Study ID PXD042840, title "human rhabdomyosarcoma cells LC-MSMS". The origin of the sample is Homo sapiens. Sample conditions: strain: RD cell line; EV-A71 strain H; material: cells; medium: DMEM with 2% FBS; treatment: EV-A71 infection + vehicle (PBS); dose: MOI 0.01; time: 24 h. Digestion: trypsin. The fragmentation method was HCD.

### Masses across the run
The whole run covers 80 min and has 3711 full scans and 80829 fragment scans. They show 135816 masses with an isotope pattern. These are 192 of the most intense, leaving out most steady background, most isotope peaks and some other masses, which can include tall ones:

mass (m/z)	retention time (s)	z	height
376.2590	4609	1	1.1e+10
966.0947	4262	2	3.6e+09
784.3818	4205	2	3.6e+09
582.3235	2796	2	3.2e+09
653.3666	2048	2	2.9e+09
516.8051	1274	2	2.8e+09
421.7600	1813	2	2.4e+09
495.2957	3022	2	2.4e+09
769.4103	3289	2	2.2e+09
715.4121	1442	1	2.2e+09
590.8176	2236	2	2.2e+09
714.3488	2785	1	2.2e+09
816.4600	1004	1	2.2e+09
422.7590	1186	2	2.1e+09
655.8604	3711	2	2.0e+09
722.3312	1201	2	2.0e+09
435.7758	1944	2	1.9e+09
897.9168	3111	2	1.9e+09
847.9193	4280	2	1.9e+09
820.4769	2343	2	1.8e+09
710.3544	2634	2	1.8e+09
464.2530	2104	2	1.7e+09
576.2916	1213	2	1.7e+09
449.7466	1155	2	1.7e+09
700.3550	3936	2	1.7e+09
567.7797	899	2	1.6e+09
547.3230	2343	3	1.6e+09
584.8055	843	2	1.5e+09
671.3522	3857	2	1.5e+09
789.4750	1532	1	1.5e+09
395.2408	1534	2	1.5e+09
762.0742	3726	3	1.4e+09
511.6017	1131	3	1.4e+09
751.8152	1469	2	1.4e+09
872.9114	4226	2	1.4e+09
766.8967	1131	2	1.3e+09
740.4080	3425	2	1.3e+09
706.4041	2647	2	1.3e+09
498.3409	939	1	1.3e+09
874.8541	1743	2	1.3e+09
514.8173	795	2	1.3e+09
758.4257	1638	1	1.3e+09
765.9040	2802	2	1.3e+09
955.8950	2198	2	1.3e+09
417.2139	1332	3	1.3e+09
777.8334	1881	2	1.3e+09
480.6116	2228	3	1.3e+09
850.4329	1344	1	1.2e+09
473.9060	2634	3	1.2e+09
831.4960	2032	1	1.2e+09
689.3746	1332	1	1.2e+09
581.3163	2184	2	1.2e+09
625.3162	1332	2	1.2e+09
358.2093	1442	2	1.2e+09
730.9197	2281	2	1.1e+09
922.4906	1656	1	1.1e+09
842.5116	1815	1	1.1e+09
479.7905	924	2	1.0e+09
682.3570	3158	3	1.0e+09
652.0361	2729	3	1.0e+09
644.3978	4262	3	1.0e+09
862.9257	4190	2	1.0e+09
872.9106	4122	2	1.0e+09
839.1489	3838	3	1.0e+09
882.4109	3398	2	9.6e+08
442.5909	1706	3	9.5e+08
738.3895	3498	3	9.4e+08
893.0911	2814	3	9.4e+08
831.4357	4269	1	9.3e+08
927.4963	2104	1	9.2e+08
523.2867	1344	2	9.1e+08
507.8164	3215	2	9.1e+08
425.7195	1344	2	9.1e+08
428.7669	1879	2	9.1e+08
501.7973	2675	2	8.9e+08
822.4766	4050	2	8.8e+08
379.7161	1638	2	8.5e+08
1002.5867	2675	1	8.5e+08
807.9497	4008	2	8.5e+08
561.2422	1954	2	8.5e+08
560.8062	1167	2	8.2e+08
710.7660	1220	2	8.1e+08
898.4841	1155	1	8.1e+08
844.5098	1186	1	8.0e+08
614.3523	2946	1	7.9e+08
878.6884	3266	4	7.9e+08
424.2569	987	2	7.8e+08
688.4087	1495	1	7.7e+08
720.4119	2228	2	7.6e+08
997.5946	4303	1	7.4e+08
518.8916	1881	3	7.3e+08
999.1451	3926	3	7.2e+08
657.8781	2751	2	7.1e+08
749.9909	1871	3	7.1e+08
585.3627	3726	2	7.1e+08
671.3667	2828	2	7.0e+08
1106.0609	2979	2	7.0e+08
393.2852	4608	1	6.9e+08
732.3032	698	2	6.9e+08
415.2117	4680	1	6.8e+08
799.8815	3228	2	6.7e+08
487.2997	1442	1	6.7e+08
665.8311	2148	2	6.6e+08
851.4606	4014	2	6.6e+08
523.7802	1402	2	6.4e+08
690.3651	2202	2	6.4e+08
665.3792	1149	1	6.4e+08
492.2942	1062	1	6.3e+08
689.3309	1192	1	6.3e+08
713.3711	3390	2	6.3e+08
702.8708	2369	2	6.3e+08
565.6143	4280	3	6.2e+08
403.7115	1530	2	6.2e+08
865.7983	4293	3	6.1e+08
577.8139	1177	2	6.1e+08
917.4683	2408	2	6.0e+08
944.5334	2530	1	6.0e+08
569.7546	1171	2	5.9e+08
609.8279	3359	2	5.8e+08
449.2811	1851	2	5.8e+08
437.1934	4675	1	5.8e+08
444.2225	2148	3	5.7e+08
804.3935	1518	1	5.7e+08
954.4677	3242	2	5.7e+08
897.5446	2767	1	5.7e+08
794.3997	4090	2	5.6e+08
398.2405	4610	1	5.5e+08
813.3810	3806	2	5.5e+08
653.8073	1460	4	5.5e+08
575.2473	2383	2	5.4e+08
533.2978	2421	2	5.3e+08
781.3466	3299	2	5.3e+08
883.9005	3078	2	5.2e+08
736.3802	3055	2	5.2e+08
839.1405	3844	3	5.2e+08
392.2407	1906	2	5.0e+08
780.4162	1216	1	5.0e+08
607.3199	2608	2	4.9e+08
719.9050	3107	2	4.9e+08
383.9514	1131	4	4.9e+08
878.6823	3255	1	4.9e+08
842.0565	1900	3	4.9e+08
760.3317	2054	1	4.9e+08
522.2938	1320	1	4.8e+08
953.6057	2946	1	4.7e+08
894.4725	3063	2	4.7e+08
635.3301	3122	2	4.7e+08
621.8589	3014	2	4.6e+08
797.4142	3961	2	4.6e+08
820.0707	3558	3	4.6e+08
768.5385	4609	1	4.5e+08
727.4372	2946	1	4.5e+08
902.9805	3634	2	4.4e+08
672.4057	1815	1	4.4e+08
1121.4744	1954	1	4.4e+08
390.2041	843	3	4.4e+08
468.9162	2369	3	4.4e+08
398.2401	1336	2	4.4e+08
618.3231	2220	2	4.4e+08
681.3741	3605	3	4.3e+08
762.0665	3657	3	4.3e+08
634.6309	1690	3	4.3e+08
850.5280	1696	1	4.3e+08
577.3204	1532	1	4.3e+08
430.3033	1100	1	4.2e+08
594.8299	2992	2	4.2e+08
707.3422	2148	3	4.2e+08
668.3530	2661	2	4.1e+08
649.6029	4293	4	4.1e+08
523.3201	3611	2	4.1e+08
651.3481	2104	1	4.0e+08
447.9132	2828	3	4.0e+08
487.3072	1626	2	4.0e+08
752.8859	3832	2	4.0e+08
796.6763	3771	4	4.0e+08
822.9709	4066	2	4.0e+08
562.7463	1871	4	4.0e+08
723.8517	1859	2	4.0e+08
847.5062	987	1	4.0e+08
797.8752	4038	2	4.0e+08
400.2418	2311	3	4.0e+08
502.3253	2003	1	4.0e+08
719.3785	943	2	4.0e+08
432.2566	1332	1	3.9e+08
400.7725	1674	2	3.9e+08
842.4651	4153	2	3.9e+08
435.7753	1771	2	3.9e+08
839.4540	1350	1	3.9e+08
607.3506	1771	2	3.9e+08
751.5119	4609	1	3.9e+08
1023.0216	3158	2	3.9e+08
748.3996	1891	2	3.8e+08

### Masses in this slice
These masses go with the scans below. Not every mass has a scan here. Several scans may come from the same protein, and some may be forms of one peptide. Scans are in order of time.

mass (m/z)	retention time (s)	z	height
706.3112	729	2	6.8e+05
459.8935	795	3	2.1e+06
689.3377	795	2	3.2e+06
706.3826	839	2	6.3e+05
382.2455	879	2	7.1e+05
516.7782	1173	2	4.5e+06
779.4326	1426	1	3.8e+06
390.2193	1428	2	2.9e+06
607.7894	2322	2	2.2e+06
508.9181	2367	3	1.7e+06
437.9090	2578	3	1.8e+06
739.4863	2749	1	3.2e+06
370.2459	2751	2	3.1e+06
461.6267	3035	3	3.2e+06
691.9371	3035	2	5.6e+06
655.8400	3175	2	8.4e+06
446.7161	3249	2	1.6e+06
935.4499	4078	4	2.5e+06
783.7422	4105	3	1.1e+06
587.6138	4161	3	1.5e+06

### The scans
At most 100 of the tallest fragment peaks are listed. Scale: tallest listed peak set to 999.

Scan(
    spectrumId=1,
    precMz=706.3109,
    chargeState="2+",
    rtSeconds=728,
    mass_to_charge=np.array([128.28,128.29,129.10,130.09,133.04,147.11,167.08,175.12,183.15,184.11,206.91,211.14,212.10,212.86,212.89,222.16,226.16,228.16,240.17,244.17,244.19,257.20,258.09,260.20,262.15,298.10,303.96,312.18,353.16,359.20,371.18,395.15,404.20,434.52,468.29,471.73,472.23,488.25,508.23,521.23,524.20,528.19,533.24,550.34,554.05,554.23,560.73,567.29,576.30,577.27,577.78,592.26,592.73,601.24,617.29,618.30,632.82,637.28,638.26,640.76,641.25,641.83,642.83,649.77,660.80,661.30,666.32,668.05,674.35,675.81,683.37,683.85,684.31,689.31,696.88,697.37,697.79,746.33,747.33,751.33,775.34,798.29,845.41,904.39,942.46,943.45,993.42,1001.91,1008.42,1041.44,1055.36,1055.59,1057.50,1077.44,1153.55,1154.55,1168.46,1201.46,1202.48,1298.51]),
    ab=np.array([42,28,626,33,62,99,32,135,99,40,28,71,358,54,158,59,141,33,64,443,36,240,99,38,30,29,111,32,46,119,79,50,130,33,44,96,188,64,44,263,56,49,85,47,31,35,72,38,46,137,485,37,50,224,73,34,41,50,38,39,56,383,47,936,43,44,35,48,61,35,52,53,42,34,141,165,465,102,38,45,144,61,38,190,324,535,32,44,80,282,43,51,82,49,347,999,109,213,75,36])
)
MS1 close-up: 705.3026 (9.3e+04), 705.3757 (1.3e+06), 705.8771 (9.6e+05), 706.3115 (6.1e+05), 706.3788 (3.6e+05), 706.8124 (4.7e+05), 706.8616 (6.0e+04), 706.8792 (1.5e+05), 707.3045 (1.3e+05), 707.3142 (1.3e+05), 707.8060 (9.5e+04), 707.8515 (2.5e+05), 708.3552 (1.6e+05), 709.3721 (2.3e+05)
Peak identities:
y1 147.11
y5 661.30
y6 775.34
y7 904.39
y8 1041.44
y8²⁺ 521.23
y9 1201.46
y9²⁺ 601.24
y10 1298.51
y10²⁺ 649.77
b2 211.14
b3 371.18
b4 508.23
b5 637.28
b6 751.33
y1-H2O 129.10
y1-NH3 130.09
y9-NH3²⁺ 592.73
y10-H2O²⁺ 640.76
y10-NH3²⁺ 641.25
b3-H2O 353.16
a2 183.15
prec-NH3²⁺ 697.79
PC[Carbamidomethyl]H internal 395.15
immonium C(cam) 133.04
Suggested sequence: LPC[Carbamidomethyl]HENREC[Carbamidomethyl]S[Dehydrated]K (45%); LPC[Carbamidomethyl]HENRE[Dehydrated]C[Carbamidomethyl]SK (40%)
The peaks do not settle the modification site.

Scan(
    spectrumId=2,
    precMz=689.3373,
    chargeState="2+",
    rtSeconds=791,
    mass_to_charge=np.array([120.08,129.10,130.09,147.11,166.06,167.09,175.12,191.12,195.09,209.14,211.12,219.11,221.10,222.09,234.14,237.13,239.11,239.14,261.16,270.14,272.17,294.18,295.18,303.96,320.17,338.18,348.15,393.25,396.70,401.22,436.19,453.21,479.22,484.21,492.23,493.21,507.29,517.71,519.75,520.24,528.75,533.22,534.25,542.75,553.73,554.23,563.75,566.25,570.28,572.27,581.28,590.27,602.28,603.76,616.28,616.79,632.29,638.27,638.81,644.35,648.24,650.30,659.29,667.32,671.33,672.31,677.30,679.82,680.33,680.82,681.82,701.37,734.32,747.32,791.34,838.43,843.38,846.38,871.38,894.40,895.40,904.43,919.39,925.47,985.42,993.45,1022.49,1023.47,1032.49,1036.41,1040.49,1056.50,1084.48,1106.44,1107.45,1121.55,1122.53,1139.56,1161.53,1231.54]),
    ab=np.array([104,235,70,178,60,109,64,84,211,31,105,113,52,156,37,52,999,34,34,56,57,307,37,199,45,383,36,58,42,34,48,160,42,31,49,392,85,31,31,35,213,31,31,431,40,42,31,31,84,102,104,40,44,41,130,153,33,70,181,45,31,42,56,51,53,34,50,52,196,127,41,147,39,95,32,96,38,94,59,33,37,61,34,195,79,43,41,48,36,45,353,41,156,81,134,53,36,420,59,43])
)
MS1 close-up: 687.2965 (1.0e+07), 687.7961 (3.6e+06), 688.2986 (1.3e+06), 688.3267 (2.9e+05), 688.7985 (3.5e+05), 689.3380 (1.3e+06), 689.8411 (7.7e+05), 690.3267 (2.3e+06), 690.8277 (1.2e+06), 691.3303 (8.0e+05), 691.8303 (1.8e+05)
Peak identities:
y1 147.11
y2 294.18
y3 393.25
y4 507.29
y5 644.35
y6 701.37
y7 838.43
y8 925.47
y9 1040.49
y10 1139.56
y10²⁺ 570.28
y11²⁺ 638.81
b2 239.11
b3 338.18
b4 453.21
b6 677.30
b7 734.32
b8 871.38
b8²⁺ 436.19
b9 985.42
b9²⁺ 493.21
b10 1084.48
b10²⁺ 542.75
b11²⁺ 616.28
y1-H2O 129.10
y1-NH3 130.09
y9-H2O 1022.49
y9-NH3 1023.47
y10-H2O 1121.55
y10-NH3 1122.53
b2-H2O 221.10
b3-H2O 320.17
b6-H2O 659.29
b9-H2O²⁺ 484.21
a2 211.12
a8 843.38
a10 1056.50
prec-H2O²⁺ 680.33
prec-NH3²⁺ 680.82
HG-CO internal 167.09
HG internal 195.09
HV-CO internal 209.14
HV internal 237.13
immonium F 120.08
b11²⁺+i 616.79
Suggested sequence: THVDSHGHNVFK (99%)

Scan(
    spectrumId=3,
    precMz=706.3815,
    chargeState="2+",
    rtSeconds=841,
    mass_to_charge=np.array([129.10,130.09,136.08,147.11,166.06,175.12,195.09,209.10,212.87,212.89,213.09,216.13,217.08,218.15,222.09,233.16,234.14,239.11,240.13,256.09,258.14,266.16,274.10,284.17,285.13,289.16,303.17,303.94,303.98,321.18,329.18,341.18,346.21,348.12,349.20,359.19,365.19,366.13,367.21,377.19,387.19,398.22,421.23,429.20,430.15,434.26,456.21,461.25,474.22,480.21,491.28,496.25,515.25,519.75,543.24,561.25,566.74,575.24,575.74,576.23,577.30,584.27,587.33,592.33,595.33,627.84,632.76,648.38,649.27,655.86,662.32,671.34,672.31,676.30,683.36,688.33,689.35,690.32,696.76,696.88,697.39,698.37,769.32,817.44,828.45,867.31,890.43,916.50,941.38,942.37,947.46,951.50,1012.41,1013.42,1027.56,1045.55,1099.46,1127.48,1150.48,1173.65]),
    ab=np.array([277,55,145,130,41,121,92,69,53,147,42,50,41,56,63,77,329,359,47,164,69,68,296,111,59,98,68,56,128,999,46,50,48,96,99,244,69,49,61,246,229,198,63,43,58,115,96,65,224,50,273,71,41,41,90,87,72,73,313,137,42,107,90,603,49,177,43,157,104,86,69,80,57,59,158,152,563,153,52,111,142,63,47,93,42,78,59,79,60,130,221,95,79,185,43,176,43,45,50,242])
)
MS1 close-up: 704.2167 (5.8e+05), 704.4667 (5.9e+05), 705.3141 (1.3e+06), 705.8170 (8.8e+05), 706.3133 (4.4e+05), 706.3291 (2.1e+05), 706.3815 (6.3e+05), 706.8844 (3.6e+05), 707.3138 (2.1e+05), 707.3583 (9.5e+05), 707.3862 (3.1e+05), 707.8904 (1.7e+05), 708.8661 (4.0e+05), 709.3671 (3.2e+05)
Peak identities:
y1 147.11
y2 218.15
y3 346.21
y7 817.44
y8 916.50
y9 1045.55
y10 1173.65
y10²⁺ 587.33
y11²⁺ 655.86
b2 239.11
b3 367.21
b4 496.25
y1-H2O 129.10
y1-NH3 130.09
y3-NH3 329.18
b3-H2O 349.20
Suggested sequence: THKEVTEQLQAK (99%)

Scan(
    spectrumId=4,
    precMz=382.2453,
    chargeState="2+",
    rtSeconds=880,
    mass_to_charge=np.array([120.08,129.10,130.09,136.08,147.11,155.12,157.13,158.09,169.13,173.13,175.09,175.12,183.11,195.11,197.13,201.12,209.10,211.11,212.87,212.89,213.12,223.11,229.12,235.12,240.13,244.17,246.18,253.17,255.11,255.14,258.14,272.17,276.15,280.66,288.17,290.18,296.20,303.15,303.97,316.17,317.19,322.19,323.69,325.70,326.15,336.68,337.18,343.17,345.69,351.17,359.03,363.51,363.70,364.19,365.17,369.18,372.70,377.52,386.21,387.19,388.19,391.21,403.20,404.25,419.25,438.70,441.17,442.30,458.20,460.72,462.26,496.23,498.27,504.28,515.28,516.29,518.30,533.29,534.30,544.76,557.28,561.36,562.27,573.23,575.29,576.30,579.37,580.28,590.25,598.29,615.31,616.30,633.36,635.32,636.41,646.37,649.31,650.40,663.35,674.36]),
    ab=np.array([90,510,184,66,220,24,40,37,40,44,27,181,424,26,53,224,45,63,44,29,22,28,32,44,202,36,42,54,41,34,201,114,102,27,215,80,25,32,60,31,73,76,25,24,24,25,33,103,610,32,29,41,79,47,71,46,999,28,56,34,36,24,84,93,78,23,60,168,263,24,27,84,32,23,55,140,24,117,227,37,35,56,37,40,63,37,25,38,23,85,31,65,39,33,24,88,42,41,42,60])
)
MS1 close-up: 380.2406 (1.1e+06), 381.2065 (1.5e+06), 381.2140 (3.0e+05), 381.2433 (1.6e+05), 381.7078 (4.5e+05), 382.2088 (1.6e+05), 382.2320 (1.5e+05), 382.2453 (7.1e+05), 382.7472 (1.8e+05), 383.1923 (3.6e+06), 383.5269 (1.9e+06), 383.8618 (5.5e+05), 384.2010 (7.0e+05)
Peak identities:
y1 147.11
y2 246.18
y4 442.30
y5²⁺ 290.18
y6 650.40
y6²⁺ 325.70
b3 322.19
b4 419.25
b5 518.30
y1-H2O 129.10
y1-NH3 130.09
y6-NH3²⁺ 317.19
a2 157.13
Suggested sequence: IAHPVVK (90%)

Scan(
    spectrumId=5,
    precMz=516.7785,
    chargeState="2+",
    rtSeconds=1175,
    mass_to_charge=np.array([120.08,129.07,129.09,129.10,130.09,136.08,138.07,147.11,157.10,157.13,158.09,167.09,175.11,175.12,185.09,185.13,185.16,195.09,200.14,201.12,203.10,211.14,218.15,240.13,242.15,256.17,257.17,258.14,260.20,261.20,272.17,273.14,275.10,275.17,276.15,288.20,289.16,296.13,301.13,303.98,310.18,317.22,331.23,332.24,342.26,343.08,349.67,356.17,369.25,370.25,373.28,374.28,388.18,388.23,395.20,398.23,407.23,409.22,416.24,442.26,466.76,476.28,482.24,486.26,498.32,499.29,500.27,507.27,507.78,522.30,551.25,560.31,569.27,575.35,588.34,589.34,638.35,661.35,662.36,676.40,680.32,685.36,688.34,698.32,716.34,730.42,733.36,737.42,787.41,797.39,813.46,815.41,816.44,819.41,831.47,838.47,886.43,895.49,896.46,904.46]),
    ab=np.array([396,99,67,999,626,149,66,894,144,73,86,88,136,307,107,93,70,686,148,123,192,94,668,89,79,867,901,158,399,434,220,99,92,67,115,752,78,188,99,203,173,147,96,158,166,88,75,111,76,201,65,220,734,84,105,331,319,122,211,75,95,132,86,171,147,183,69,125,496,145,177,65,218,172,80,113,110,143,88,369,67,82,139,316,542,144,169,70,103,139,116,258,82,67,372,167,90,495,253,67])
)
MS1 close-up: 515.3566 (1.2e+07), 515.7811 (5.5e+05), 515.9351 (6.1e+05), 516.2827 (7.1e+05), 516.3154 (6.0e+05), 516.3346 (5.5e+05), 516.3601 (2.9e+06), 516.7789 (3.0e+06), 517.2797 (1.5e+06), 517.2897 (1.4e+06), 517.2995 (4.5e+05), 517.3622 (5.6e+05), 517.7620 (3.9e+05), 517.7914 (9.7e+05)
Peak identities:
y1 147.11
y2 218.15
y3 317.22
y6 638.35
y7 737.42
y8 838.47
y9 895.49
b2 195.09
b3 296.13
b4 395.20
b5 482.24
b6 569.27
b7 716.34
b8 815.41
y1-H2O 129.10
y1-NH3 130.09
y2-H2O 200.14
y2-NH3 201.12
b6-H2O 551.25
b7-H2O 698.32
b7-H2O²⁺ 349.67
b8-H2O 797.39
a2 167.09
a7 688.34
a8 787.41
prec-H2O²⁺ 507.78
GTV-H2O internal 240.13
GTV internal 258.14
immonium F 120.08
Suggested sequence: HGTVSSFVAK (99%)

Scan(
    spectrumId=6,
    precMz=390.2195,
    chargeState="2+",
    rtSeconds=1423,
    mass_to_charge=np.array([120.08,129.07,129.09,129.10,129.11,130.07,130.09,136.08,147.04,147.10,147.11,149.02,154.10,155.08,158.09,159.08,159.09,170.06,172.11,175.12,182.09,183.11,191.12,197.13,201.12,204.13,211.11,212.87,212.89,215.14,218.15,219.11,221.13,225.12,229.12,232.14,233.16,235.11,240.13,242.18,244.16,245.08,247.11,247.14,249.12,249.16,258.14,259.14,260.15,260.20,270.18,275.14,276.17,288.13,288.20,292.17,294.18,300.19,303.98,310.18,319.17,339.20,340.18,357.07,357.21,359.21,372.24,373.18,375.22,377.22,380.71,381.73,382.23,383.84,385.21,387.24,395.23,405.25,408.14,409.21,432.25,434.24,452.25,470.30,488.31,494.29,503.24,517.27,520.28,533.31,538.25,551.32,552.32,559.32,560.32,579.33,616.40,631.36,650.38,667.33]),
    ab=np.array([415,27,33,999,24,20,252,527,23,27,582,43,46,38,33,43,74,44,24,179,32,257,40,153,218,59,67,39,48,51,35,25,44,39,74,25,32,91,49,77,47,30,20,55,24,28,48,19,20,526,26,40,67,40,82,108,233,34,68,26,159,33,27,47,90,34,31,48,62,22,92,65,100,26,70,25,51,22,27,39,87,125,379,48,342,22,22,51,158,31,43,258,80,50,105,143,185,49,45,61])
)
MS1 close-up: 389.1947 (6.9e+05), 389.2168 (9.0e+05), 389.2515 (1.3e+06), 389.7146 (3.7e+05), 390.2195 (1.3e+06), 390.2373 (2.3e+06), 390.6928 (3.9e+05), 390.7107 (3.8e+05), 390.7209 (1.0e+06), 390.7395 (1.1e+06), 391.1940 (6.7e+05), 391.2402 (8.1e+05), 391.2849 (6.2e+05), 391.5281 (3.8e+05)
Peak identities:
y1 147.11
y2 294.18
y3 395.23
y4 452.25
y5 551.32
y5²⁺ 276.17
b2 229.12
b4 385.21
y1-H2O 129.10
y1-NH3 130.09
y3-H2O 377.22
y4-H2O 434.24
y5-H2O 533.31
b2-H2O 211.11
b3-H2O 310.18
a2 201.12
a3 300.19
a4 357.21
VGT-H2O internal 240.13
VGT internal 258.14
immonium F 120.08
Suggested sequence: EVVGTFK (99%)

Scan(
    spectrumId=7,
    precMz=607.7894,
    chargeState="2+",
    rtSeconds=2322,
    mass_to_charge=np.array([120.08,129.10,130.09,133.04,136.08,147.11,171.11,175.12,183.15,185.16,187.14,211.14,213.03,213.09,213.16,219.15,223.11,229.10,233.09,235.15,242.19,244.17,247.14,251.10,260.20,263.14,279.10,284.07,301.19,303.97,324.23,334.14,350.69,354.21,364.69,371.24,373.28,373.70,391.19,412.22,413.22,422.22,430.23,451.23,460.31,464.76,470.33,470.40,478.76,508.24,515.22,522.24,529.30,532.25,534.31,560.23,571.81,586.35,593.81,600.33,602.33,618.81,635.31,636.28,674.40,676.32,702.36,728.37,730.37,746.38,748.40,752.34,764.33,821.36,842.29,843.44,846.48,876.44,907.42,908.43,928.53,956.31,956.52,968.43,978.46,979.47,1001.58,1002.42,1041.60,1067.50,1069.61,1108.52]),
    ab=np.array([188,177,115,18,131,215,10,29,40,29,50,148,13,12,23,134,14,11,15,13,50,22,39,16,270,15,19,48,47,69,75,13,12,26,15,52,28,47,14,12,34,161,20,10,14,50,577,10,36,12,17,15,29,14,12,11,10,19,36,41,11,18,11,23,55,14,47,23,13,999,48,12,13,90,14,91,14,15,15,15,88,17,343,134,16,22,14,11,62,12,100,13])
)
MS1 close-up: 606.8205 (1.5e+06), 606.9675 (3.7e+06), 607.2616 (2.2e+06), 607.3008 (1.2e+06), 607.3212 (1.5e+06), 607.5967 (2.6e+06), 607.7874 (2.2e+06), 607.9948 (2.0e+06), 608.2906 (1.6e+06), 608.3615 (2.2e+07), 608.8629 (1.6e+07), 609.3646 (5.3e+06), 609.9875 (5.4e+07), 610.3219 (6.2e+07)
Peak identities:
y1 175.12
y3 391.19
y4 522.24
y5 636.28
y6 764.33
y7 821.36
y8 968.43
y9 1067.50
b2 247.14
a2 219.15
immonium F 120.08
Suggested sequence: FVFGQNMSER (90%)

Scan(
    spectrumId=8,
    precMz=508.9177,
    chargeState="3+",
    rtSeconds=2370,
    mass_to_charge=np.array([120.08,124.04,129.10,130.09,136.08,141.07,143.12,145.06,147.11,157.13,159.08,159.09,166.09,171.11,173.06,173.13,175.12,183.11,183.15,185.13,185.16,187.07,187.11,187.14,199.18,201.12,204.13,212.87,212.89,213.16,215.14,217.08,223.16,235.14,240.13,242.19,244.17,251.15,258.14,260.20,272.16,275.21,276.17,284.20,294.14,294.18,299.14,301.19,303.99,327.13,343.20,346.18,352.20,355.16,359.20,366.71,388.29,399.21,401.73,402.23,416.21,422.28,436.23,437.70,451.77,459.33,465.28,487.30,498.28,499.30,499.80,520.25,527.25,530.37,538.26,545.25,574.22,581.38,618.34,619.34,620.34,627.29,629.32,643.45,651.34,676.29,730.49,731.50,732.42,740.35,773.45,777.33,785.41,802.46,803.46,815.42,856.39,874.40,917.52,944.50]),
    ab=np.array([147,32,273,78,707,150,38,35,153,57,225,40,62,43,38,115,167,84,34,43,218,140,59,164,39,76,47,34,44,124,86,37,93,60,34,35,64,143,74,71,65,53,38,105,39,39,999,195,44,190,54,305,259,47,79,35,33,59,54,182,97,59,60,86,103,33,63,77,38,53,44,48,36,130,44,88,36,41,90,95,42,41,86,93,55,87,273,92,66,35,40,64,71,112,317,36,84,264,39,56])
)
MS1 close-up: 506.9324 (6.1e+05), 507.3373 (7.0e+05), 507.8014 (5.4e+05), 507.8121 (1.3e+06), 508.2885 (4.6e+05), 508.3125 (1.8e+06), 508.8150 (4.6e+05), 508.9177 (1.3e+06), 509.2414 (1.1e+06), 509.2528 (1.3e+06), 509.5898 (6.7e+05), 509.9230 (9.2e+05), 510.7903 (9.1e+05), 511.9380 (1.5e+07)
Peak identities:
y1 147.11
y2 244.17
y3 301.19
y4 416.21
y5 545.25
y6 676.29
y8 874.40
y8²⁺ 437.70
b2 187.07
b5 538.26
b6 651.34
y1-H2O 129.10
y1-NH3 130.09
y5-H2O 527.25
y8-H2O 856.39
b5-H2O 520.25
a2 159.08
Suggested sequence: GETIHIPTMEN[Deamidated]GPK (99%)

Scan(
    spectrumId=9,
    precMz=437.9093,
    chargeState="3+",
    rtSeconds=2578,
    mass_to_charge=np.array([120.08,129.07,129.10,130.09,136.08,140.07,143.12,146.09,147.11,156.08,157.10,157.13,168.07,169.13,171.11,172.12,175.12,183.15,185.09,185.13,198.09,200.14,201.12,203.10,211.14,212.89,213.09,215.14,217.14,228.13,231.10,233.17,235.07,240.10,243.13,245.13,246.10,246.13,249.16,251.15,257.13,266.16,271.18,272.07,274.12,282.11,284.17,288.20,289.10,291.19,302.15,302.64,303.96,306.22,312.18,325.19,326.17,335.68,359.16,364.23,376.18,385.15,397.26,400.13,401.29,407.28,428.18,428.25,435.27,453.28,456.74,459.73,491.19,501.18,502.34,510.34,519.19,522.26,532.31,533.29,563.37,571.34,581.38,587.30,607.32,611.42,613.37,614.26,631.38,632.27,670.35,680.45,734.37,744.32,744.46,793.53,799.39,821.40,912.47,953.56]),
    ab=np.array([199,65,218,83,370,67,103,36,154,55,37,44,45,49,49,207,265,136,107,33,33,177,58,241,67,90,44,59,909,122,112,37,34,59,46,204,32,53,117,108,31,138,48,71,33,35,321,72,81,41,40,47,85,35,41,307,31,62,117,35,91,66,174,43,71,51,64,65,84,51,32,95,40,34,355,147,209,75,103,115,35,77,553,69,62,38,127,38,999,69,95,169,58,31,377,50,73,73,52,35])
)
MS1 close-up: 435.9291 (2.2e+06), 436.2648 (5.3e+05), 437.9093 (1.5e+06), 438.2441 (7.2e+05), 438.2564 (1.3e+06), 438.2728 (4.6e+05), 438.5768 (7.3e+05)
Peak identities:
y1 147.11
y2 284.17
y3 397.26
y4 510.34
y5 581.38
y5²⁺ 291.19
y6 680.45
y7 793.53
y8 953.56
b2 231.10
b3 359.16
b4 519.19
b5 632.27
y1-H2O 129.10
y1-NH3 130.09
y2-H2O 266.16
b2-H2O 213.09
b4-H2O 501.18
b5-H2O 614.26
a2 203.10
a4 491.19
LLH internal 364.23
ALLH internal 435.27
Suggested sequence: TEQC[Carbamidomethyl]LVALLHK (99%)
Probable second peptide in the scan: MLETILR (2+), giving y1 175.12, b2 245.13, y2 288.20, y3 401.29, y4 502.34, y5 631.38, y6 744.46

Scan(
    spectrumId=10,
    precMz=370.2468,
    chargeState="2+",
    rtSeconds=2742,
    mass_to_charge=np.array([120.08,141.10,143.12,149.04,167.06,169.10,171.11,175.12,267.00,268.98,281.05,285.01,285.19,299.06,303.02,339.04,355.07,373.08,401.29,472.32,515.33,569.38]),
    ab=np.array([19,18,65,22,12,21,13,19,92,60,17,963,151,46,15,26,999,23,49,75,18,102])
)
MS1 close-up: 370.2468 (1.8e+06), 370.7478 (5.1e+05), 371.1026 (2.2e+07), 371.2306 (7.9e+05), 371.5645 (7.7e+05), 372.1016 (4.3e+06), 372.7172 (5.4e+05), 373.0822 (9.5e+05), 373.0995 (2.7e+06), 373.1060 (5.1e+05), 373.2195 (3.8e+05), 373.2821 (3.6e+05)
Peak identities:
y1 175.12
y3 401.29
y4 472.32
y5 569.38
y5²⁺ 285.19
b2 171.11
a2 143.12
Suggested sequence: GLPALLR (95%)

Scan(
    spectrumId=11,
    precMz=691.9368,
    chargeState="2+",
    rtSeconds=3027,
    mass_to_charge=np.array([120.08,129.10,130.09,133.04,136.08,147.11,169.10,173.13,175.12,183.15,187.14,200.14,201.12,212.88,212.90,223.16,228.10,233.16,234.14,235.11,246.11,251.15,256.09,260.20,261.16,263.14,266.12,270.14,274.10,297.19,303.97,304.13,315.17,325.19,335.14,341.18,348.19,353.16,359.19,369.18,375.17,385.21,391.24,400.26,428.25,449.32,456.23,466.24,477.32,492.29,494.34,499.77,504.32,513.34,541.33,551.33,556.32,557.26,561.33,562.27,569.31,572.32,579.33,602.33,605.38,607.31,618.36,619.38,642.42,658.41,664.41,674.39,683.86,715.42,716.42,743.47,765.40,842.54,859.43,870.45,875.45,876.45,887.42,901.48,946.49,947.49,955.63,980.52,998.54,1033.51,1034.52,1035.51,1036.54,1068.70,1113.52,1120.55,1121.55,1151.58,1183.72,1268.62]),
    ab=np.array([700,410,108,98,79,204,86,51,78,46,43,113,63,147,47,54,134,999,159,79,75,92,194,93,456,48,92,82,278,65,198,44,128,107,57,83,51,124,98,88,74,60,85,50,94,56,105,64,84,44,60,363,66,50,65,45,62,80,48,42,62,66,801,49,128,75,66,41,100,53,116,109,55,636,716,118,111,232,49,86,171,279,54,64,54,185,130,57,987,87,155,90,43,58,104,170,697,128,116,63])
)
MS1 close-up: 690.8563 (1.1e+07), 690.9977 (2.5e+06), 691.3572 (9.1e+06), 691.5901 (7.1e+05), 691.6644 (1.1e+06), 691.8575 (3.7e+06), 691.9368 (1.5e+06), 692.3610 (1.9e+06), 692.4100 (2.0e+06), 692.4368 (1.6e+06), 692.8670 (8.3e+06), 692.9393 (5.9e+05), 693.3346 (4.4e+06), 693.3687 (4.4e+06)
Peak identities:
y1 147.11
y2 260.20
y6 642.42
y7 743.47
y8 842.54
y9 955.63
y10 1068.70
y11 1183.72
b2 200.14
b3 315.17
b4 428.25
b5 541.33
y1-H2O 129.10
y1-NH3 130.09
a4 400.26
a5 513.34
Suggested sequence: AKDLIVTPATILK (90%)

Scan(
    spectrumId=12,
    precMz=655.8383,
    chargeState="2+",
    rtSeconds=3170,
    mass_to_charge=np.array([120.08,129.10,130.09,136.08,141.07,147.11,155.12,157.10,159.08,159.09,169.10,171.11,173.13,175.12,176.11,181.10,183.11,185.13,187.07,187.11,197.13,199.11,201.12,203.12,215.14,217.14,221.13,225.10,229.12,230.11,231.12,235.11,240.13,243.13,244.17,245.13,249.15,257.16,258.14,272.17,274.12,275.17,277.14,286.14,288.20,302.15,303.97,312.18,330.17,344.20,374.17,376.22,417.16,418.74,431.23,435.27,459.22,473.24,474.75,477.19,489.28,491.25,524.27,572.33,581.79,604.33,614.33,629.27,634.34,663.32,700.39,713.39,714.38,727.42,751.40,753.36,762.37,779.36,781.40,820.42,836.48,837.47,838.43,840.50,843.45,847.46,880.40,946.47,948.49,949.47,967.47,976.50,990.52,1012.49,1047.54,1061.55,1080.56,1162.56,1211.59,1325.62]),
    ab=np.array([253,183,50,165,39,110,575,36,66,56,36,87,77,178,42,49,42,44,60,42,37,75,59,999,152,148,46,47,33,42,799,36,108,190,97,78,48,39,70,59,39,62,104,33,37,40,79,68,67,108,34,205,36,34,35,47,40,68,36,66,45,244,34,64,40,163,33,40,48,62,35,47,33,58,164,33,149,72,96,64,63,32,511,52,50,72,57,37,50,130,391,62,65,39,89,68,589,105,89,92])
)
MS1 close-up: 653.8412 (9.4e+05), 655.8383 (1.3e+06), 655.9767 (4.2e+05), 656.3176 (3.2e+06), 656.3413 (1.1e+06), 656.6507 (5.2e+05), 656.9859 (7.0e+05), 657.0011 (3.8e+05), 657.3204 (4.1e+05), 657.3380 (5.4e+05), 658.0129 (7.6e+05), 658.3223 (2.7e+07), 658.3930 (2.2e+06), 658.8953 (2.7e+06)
Peak identities:
y1 147.11
y2 275.17
y3 376.22
y4 491.25
y5 604.33
y6 751.40
y7 838.43
y8 967.47
y9 1080.56
y10 1211.59
b2 231.12
b3 344.20
b4 473.24
b7 820.42
y1-H2O 129.10
y1-NH3 130.09
y2-H2O 257.16
y2-NH3 258.14
y8-H2O 949.47
a2 203.12
ID-CO internal 201.12
LE-CO internal 215.14
ML-CO internal 217.14
ID internal 229.12
TQ internal 230.11
SF internal 235.11
LE internal 243.13
ML internal 245.13
LES internal 330.17
MLE internal 374.17
immonium F 120.08
Suggested sequence: VMLESFIDTQK (99%)

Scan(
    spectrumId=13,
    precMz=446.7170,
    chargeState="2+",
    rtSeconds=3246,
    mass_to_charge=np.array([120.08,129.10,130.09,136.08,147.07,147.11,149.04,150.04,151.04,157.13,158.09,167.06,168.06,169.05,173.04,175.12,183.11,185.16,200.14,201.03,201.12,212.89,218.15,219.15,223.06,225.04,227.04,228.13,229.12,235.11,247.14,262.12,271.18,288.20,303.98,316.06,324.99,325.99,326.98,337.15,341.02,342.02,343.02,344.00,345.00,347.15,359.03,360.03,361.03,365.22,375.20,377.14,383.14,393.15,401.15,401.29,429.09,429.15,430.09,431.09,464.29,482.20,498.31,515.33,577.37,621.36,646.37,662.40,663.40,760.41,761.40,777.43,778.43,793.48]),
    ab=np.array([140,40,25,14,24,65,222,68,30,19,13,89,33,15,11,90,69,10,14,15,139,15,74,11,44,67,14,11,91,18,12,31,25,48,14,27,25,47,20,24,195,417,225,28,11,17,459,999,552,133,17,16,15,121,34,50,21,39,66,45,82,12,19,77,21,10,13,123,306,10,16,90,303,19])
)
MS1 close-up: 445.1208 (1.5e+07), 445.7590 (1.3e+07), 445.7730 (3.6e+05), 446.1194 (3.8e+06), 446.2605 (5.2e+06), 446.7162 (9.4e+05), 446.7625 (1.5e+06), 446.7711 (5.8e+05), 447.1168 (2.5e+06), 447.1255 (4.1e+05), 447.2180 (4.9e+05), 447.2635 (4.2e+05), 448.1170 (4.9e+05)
Peak identities:
y1 147.11
y2 218.15
y3 365.22
y4 464.29
y5 577.37
b2 201.03
b3 316.06
b4 429.15
y1-H2O 129.10
y1-NH3 130.09
y2-H2O 200.14
y2-NH3 201.12
a2 173.04
a4 401.15
immonium F 120.08
Suggested sequence: C[Pyro-carbamidomethyl]GDLVFAK (40%); something else (60%)

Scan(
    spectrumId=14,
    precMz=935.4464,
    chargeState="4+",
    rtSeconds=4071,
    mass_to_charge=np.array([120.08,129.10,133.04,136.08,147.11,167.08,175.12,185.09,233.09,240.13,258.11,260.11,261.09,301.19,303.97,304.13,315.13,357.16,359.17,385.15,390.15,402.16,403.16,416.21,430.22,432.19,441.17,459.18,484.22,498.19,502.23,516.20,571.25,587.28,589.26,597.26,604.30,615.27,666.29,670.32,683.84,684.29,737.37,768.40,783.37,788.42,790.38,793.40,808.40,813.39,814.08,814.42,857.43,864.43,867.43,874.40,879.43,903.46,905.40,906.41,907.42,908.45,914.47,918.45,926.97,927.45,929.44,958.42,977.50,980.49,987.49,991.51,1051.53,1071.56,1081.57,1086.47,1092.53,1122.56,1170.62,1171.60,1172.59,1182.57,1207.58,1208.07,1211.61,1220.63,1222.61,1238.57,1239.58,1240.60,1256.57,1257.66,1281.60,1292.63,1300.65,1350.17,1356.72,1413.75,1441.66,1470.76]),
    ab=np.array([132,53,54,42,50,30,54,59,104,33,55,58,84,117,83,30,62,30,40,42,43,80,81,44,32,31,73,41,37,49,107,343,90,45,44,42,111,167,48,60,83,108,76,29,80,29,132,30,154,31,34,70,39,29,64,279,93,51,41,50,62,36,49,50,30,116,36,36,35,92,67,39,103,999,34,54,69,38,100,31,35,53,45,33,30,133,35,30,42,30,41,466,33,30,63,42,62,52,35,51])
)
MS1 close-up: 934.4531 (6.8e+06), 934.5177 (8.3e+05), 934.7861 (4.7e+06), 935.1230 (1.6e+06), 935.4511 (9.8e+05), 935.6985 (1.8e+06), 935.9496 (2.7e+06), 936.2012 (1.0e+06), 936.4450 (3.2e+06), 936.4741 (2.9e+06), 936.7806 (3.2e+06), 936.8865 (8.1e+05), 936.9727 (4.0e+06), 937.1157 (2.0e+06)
Against scan 8, this peptide measures about 2214.03 Da heavier. Shared peaks include that scan's y1, y3, y4 and y8.
Peak identities:
y1 147.11
y3 301.19
y4 416.21
y8 874.40
y9 987.49
y16²⁺ 908.45
y20²⁺ 1122.56
y22²⁺ 1220.63
y22³⁺ 814.08
y23²⁺ 1300.65
y23³⁺ 867.43
y24²⁺ 1350.17
b2 261.09
y1-H2O 129.10
y22-H2O²⁺ 1211.61
b3-H2O 390.15
a2 233.09
immonium F 120.08
immonium C(cam) 133.04
immonium Y 136.08
y22³⁺+i 814.42
Suggested sequence: EMFGSGTAC[Carbamidomethyl]VVC[Carbamidomethyl]PVSDILYKGETIHIPTMEN[Deamidated]GPK (90%)

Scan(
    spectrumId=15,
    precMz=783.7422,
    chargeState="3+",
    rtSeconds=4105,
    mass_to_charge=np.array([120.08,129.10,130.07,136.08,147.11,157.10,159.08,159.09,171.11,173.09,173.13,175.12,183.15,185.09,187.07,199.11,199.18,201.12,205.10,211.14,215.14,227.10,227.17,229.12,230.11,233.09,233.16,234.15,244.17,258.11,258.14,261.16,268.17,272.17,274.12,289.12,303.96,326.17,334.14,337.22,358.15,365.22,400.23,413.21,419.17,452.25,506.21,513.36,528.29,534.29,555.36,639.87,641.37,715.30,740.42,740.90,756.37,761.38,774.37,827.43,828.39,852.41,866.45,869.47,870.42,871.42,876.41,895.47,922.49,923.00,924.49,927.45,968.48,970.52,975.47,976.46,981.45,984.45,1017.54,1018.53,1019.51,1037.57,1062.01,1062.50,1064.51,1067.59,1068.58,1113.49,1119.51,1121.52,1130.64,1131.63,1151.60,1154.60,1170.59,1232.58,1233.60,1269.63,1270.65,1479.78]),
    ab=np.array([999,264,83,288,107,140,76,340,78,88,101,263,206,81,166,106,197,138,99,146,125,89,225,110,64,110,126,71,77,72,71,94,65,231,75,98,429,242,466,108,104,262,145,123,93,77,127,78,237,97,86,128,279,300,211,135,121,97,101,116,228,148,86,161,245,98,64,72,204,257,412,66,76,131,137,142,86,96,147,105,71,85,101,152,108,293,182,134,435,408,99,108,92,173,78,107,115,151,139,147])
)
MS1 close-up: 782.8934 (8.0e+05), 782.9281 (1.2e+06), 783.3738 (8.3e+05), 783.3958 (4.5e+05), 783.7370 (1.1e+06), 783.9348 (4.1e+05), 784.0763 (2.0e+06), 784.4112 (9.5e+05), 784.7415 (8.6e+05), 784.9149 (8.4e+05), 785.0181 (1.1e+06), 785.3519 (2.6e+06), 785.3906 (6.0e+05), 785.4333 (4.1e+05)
Peak identities:
y1 175.12
y2 272.17
y3 400.23
y4 528.29
y5 641.37
y7 869.47
y8 970.52
y9 1067.59
y9²⁺ 534.29
y10 1154.60
y11 1269.63
y13 1479.78
y17²⁺ 922.49
b2 233.09
b3 419.17
b4 506.21
b8 870.42
b8-H2O 852.41
a2 205.10
PGI internal 268.17
PLD internal 326.17
PPGI internal 365.22
PLDS internal 413.21
immonium W 159.09
y17²⁺+i 923.00
Suggested sequence: TMWSPPGIPLDSPTEVLQQPR (90%)

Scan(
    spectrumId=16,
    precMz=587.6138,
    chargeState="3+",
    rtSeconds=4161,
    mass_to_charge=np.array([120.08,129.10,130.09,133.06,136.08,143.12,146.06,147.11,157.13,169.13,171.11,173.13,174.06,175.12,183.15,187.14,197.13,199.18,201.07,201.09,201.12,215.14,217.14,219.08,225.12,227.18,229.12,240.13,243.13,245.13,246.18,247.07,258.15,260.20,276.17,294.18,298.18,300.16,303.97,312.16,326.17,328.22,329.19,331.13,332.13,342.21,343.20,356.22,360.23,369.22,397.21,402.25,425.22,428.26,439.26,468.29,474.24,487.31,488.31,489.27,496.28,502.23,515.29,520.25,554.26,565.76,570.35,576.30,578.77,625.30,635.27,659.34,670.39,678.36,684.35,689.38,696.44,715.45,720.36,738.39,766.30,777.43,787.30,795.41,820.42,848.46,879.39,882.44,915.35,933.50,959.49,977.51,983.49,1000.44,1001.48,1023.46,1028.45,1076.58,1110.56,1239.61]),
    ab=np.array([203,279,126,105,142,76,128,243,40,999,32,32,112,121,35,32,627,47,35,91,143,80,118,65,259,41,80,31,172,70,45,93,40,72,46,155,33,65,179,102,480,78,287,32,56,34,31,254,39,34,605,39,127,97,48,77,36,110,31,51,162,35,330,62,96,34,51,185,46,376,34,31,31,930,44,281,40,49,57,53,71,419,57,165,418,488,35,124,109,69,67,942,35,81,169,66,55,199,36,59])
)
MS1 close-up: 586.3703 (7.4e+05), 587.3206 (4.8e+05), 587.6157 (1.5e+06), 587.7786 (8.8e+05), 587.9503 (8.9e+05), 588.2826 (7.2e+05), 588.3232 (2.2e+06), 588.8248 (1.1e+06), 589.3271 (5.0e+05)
Peak identities:
y1 147.11
y2 294.18
y3 425.22
y4 554.26
y5 625.30
y6 738.39
y7 795.41
y8 882.44
y10 1110.56
y11 1239.61
y12²⁺ 684.35
b2 247.07
b6 766.30
b7 879.39
b9 1023.46
y1-H2O 129.10
y1-NH3 130.09
y2-H2O 276.17
y6-H2O 720.36
y9-H2O 977.51
y9-H2O²⁺ 489.27
a2 219.08
LSG-H2O internal 240.13
LSG internal 258.15
AEM internal 332.13
immonium F 120.08
Suggested sequence: MDFKEDLSGIAEMFK (99%)

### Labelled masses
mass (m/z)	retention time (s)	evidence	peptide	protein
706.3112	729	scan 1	LPC[Carbamidomethyl]HENREC[Carbamidomethyl]S[Dehydrated]K (site uncertain)	FBLN1
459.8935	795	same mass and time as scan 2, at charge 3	THVDSHGHNVFK	MCM2
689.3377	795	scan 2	THVDSHGHNVFK	MCM2
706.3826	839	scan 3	THKEVTEQLQAK	FAM76A
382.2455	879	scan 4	IAHPVVK	FAM76A
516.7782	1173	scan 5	HGTVSSFVAK	FBLN1
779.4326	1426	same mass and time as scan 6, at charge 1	EVVGTFK	BCAT1
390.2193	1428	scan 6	EVVGTFK	BCAT1
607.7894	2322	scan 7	FVFGQNMSER	RANBP3
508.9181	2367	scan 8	GETIHIPTMEN[Deamidated]GPK	BCAT1
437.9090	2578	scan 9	TEQC[Carbamidomethyl]LVALLHK	BAZ1B
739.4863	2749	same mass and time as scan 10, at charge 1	GLPALLR	IGF2 (or a close relative)
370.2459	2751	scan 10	GLPALLR	IGF2 (or a close relative)
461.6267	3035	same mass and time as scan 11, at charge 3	AKDLIVTPATILK	BCAT1
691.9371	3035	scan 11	AKDLIVTPATILK	BCAT1
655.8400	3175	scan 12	VMLESFIDTQK	MCM2
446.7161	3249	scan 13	C[Pyro-carbamidomethyl]GDLVFAK (only a guess)	HDGF, if the peptide is right
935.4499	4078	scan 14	EMFGSGTAC[Carbamidomethyl]VVC[Carbamidomethyl]PVSDILYKGETIHIPTMEN[Deamidated]GPK	BCAT1
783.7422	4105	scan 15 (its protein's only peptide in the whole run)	TMWSPPGIPLDSPTEVLQQPR	CDON (rests on one peptide)
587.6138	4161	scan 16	MDFKEDLSGIAEMFK	MKI67

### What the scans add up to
- Scans 1 and 5: 2 peptides of Isoform C of Fibulin-1 (FBLN1, P23142-4). These scans cover residues 571-581 and 665-674 of its 683 residues.
- Scans 2 and 12: 2 peptides of DNA replication licensing factor MCM2 (MCM2, P49736). These scans cover residues 205-216 and 797-807 of its 904 residues.
- Scans 3 and 4: 2 peptides of Protein FAM76A (FAM76A, Q8TAV0). These scans cover residues 31-37 and 270-281 of its 307 residues.
- Scans 6, 8, 11 and 14: 4 peptides of Branched-chain-amino-acid aminotransferase, cytosolic (BCAT1, P54687). These scans cover residues 20-39 and 327-360 of its 386 residues.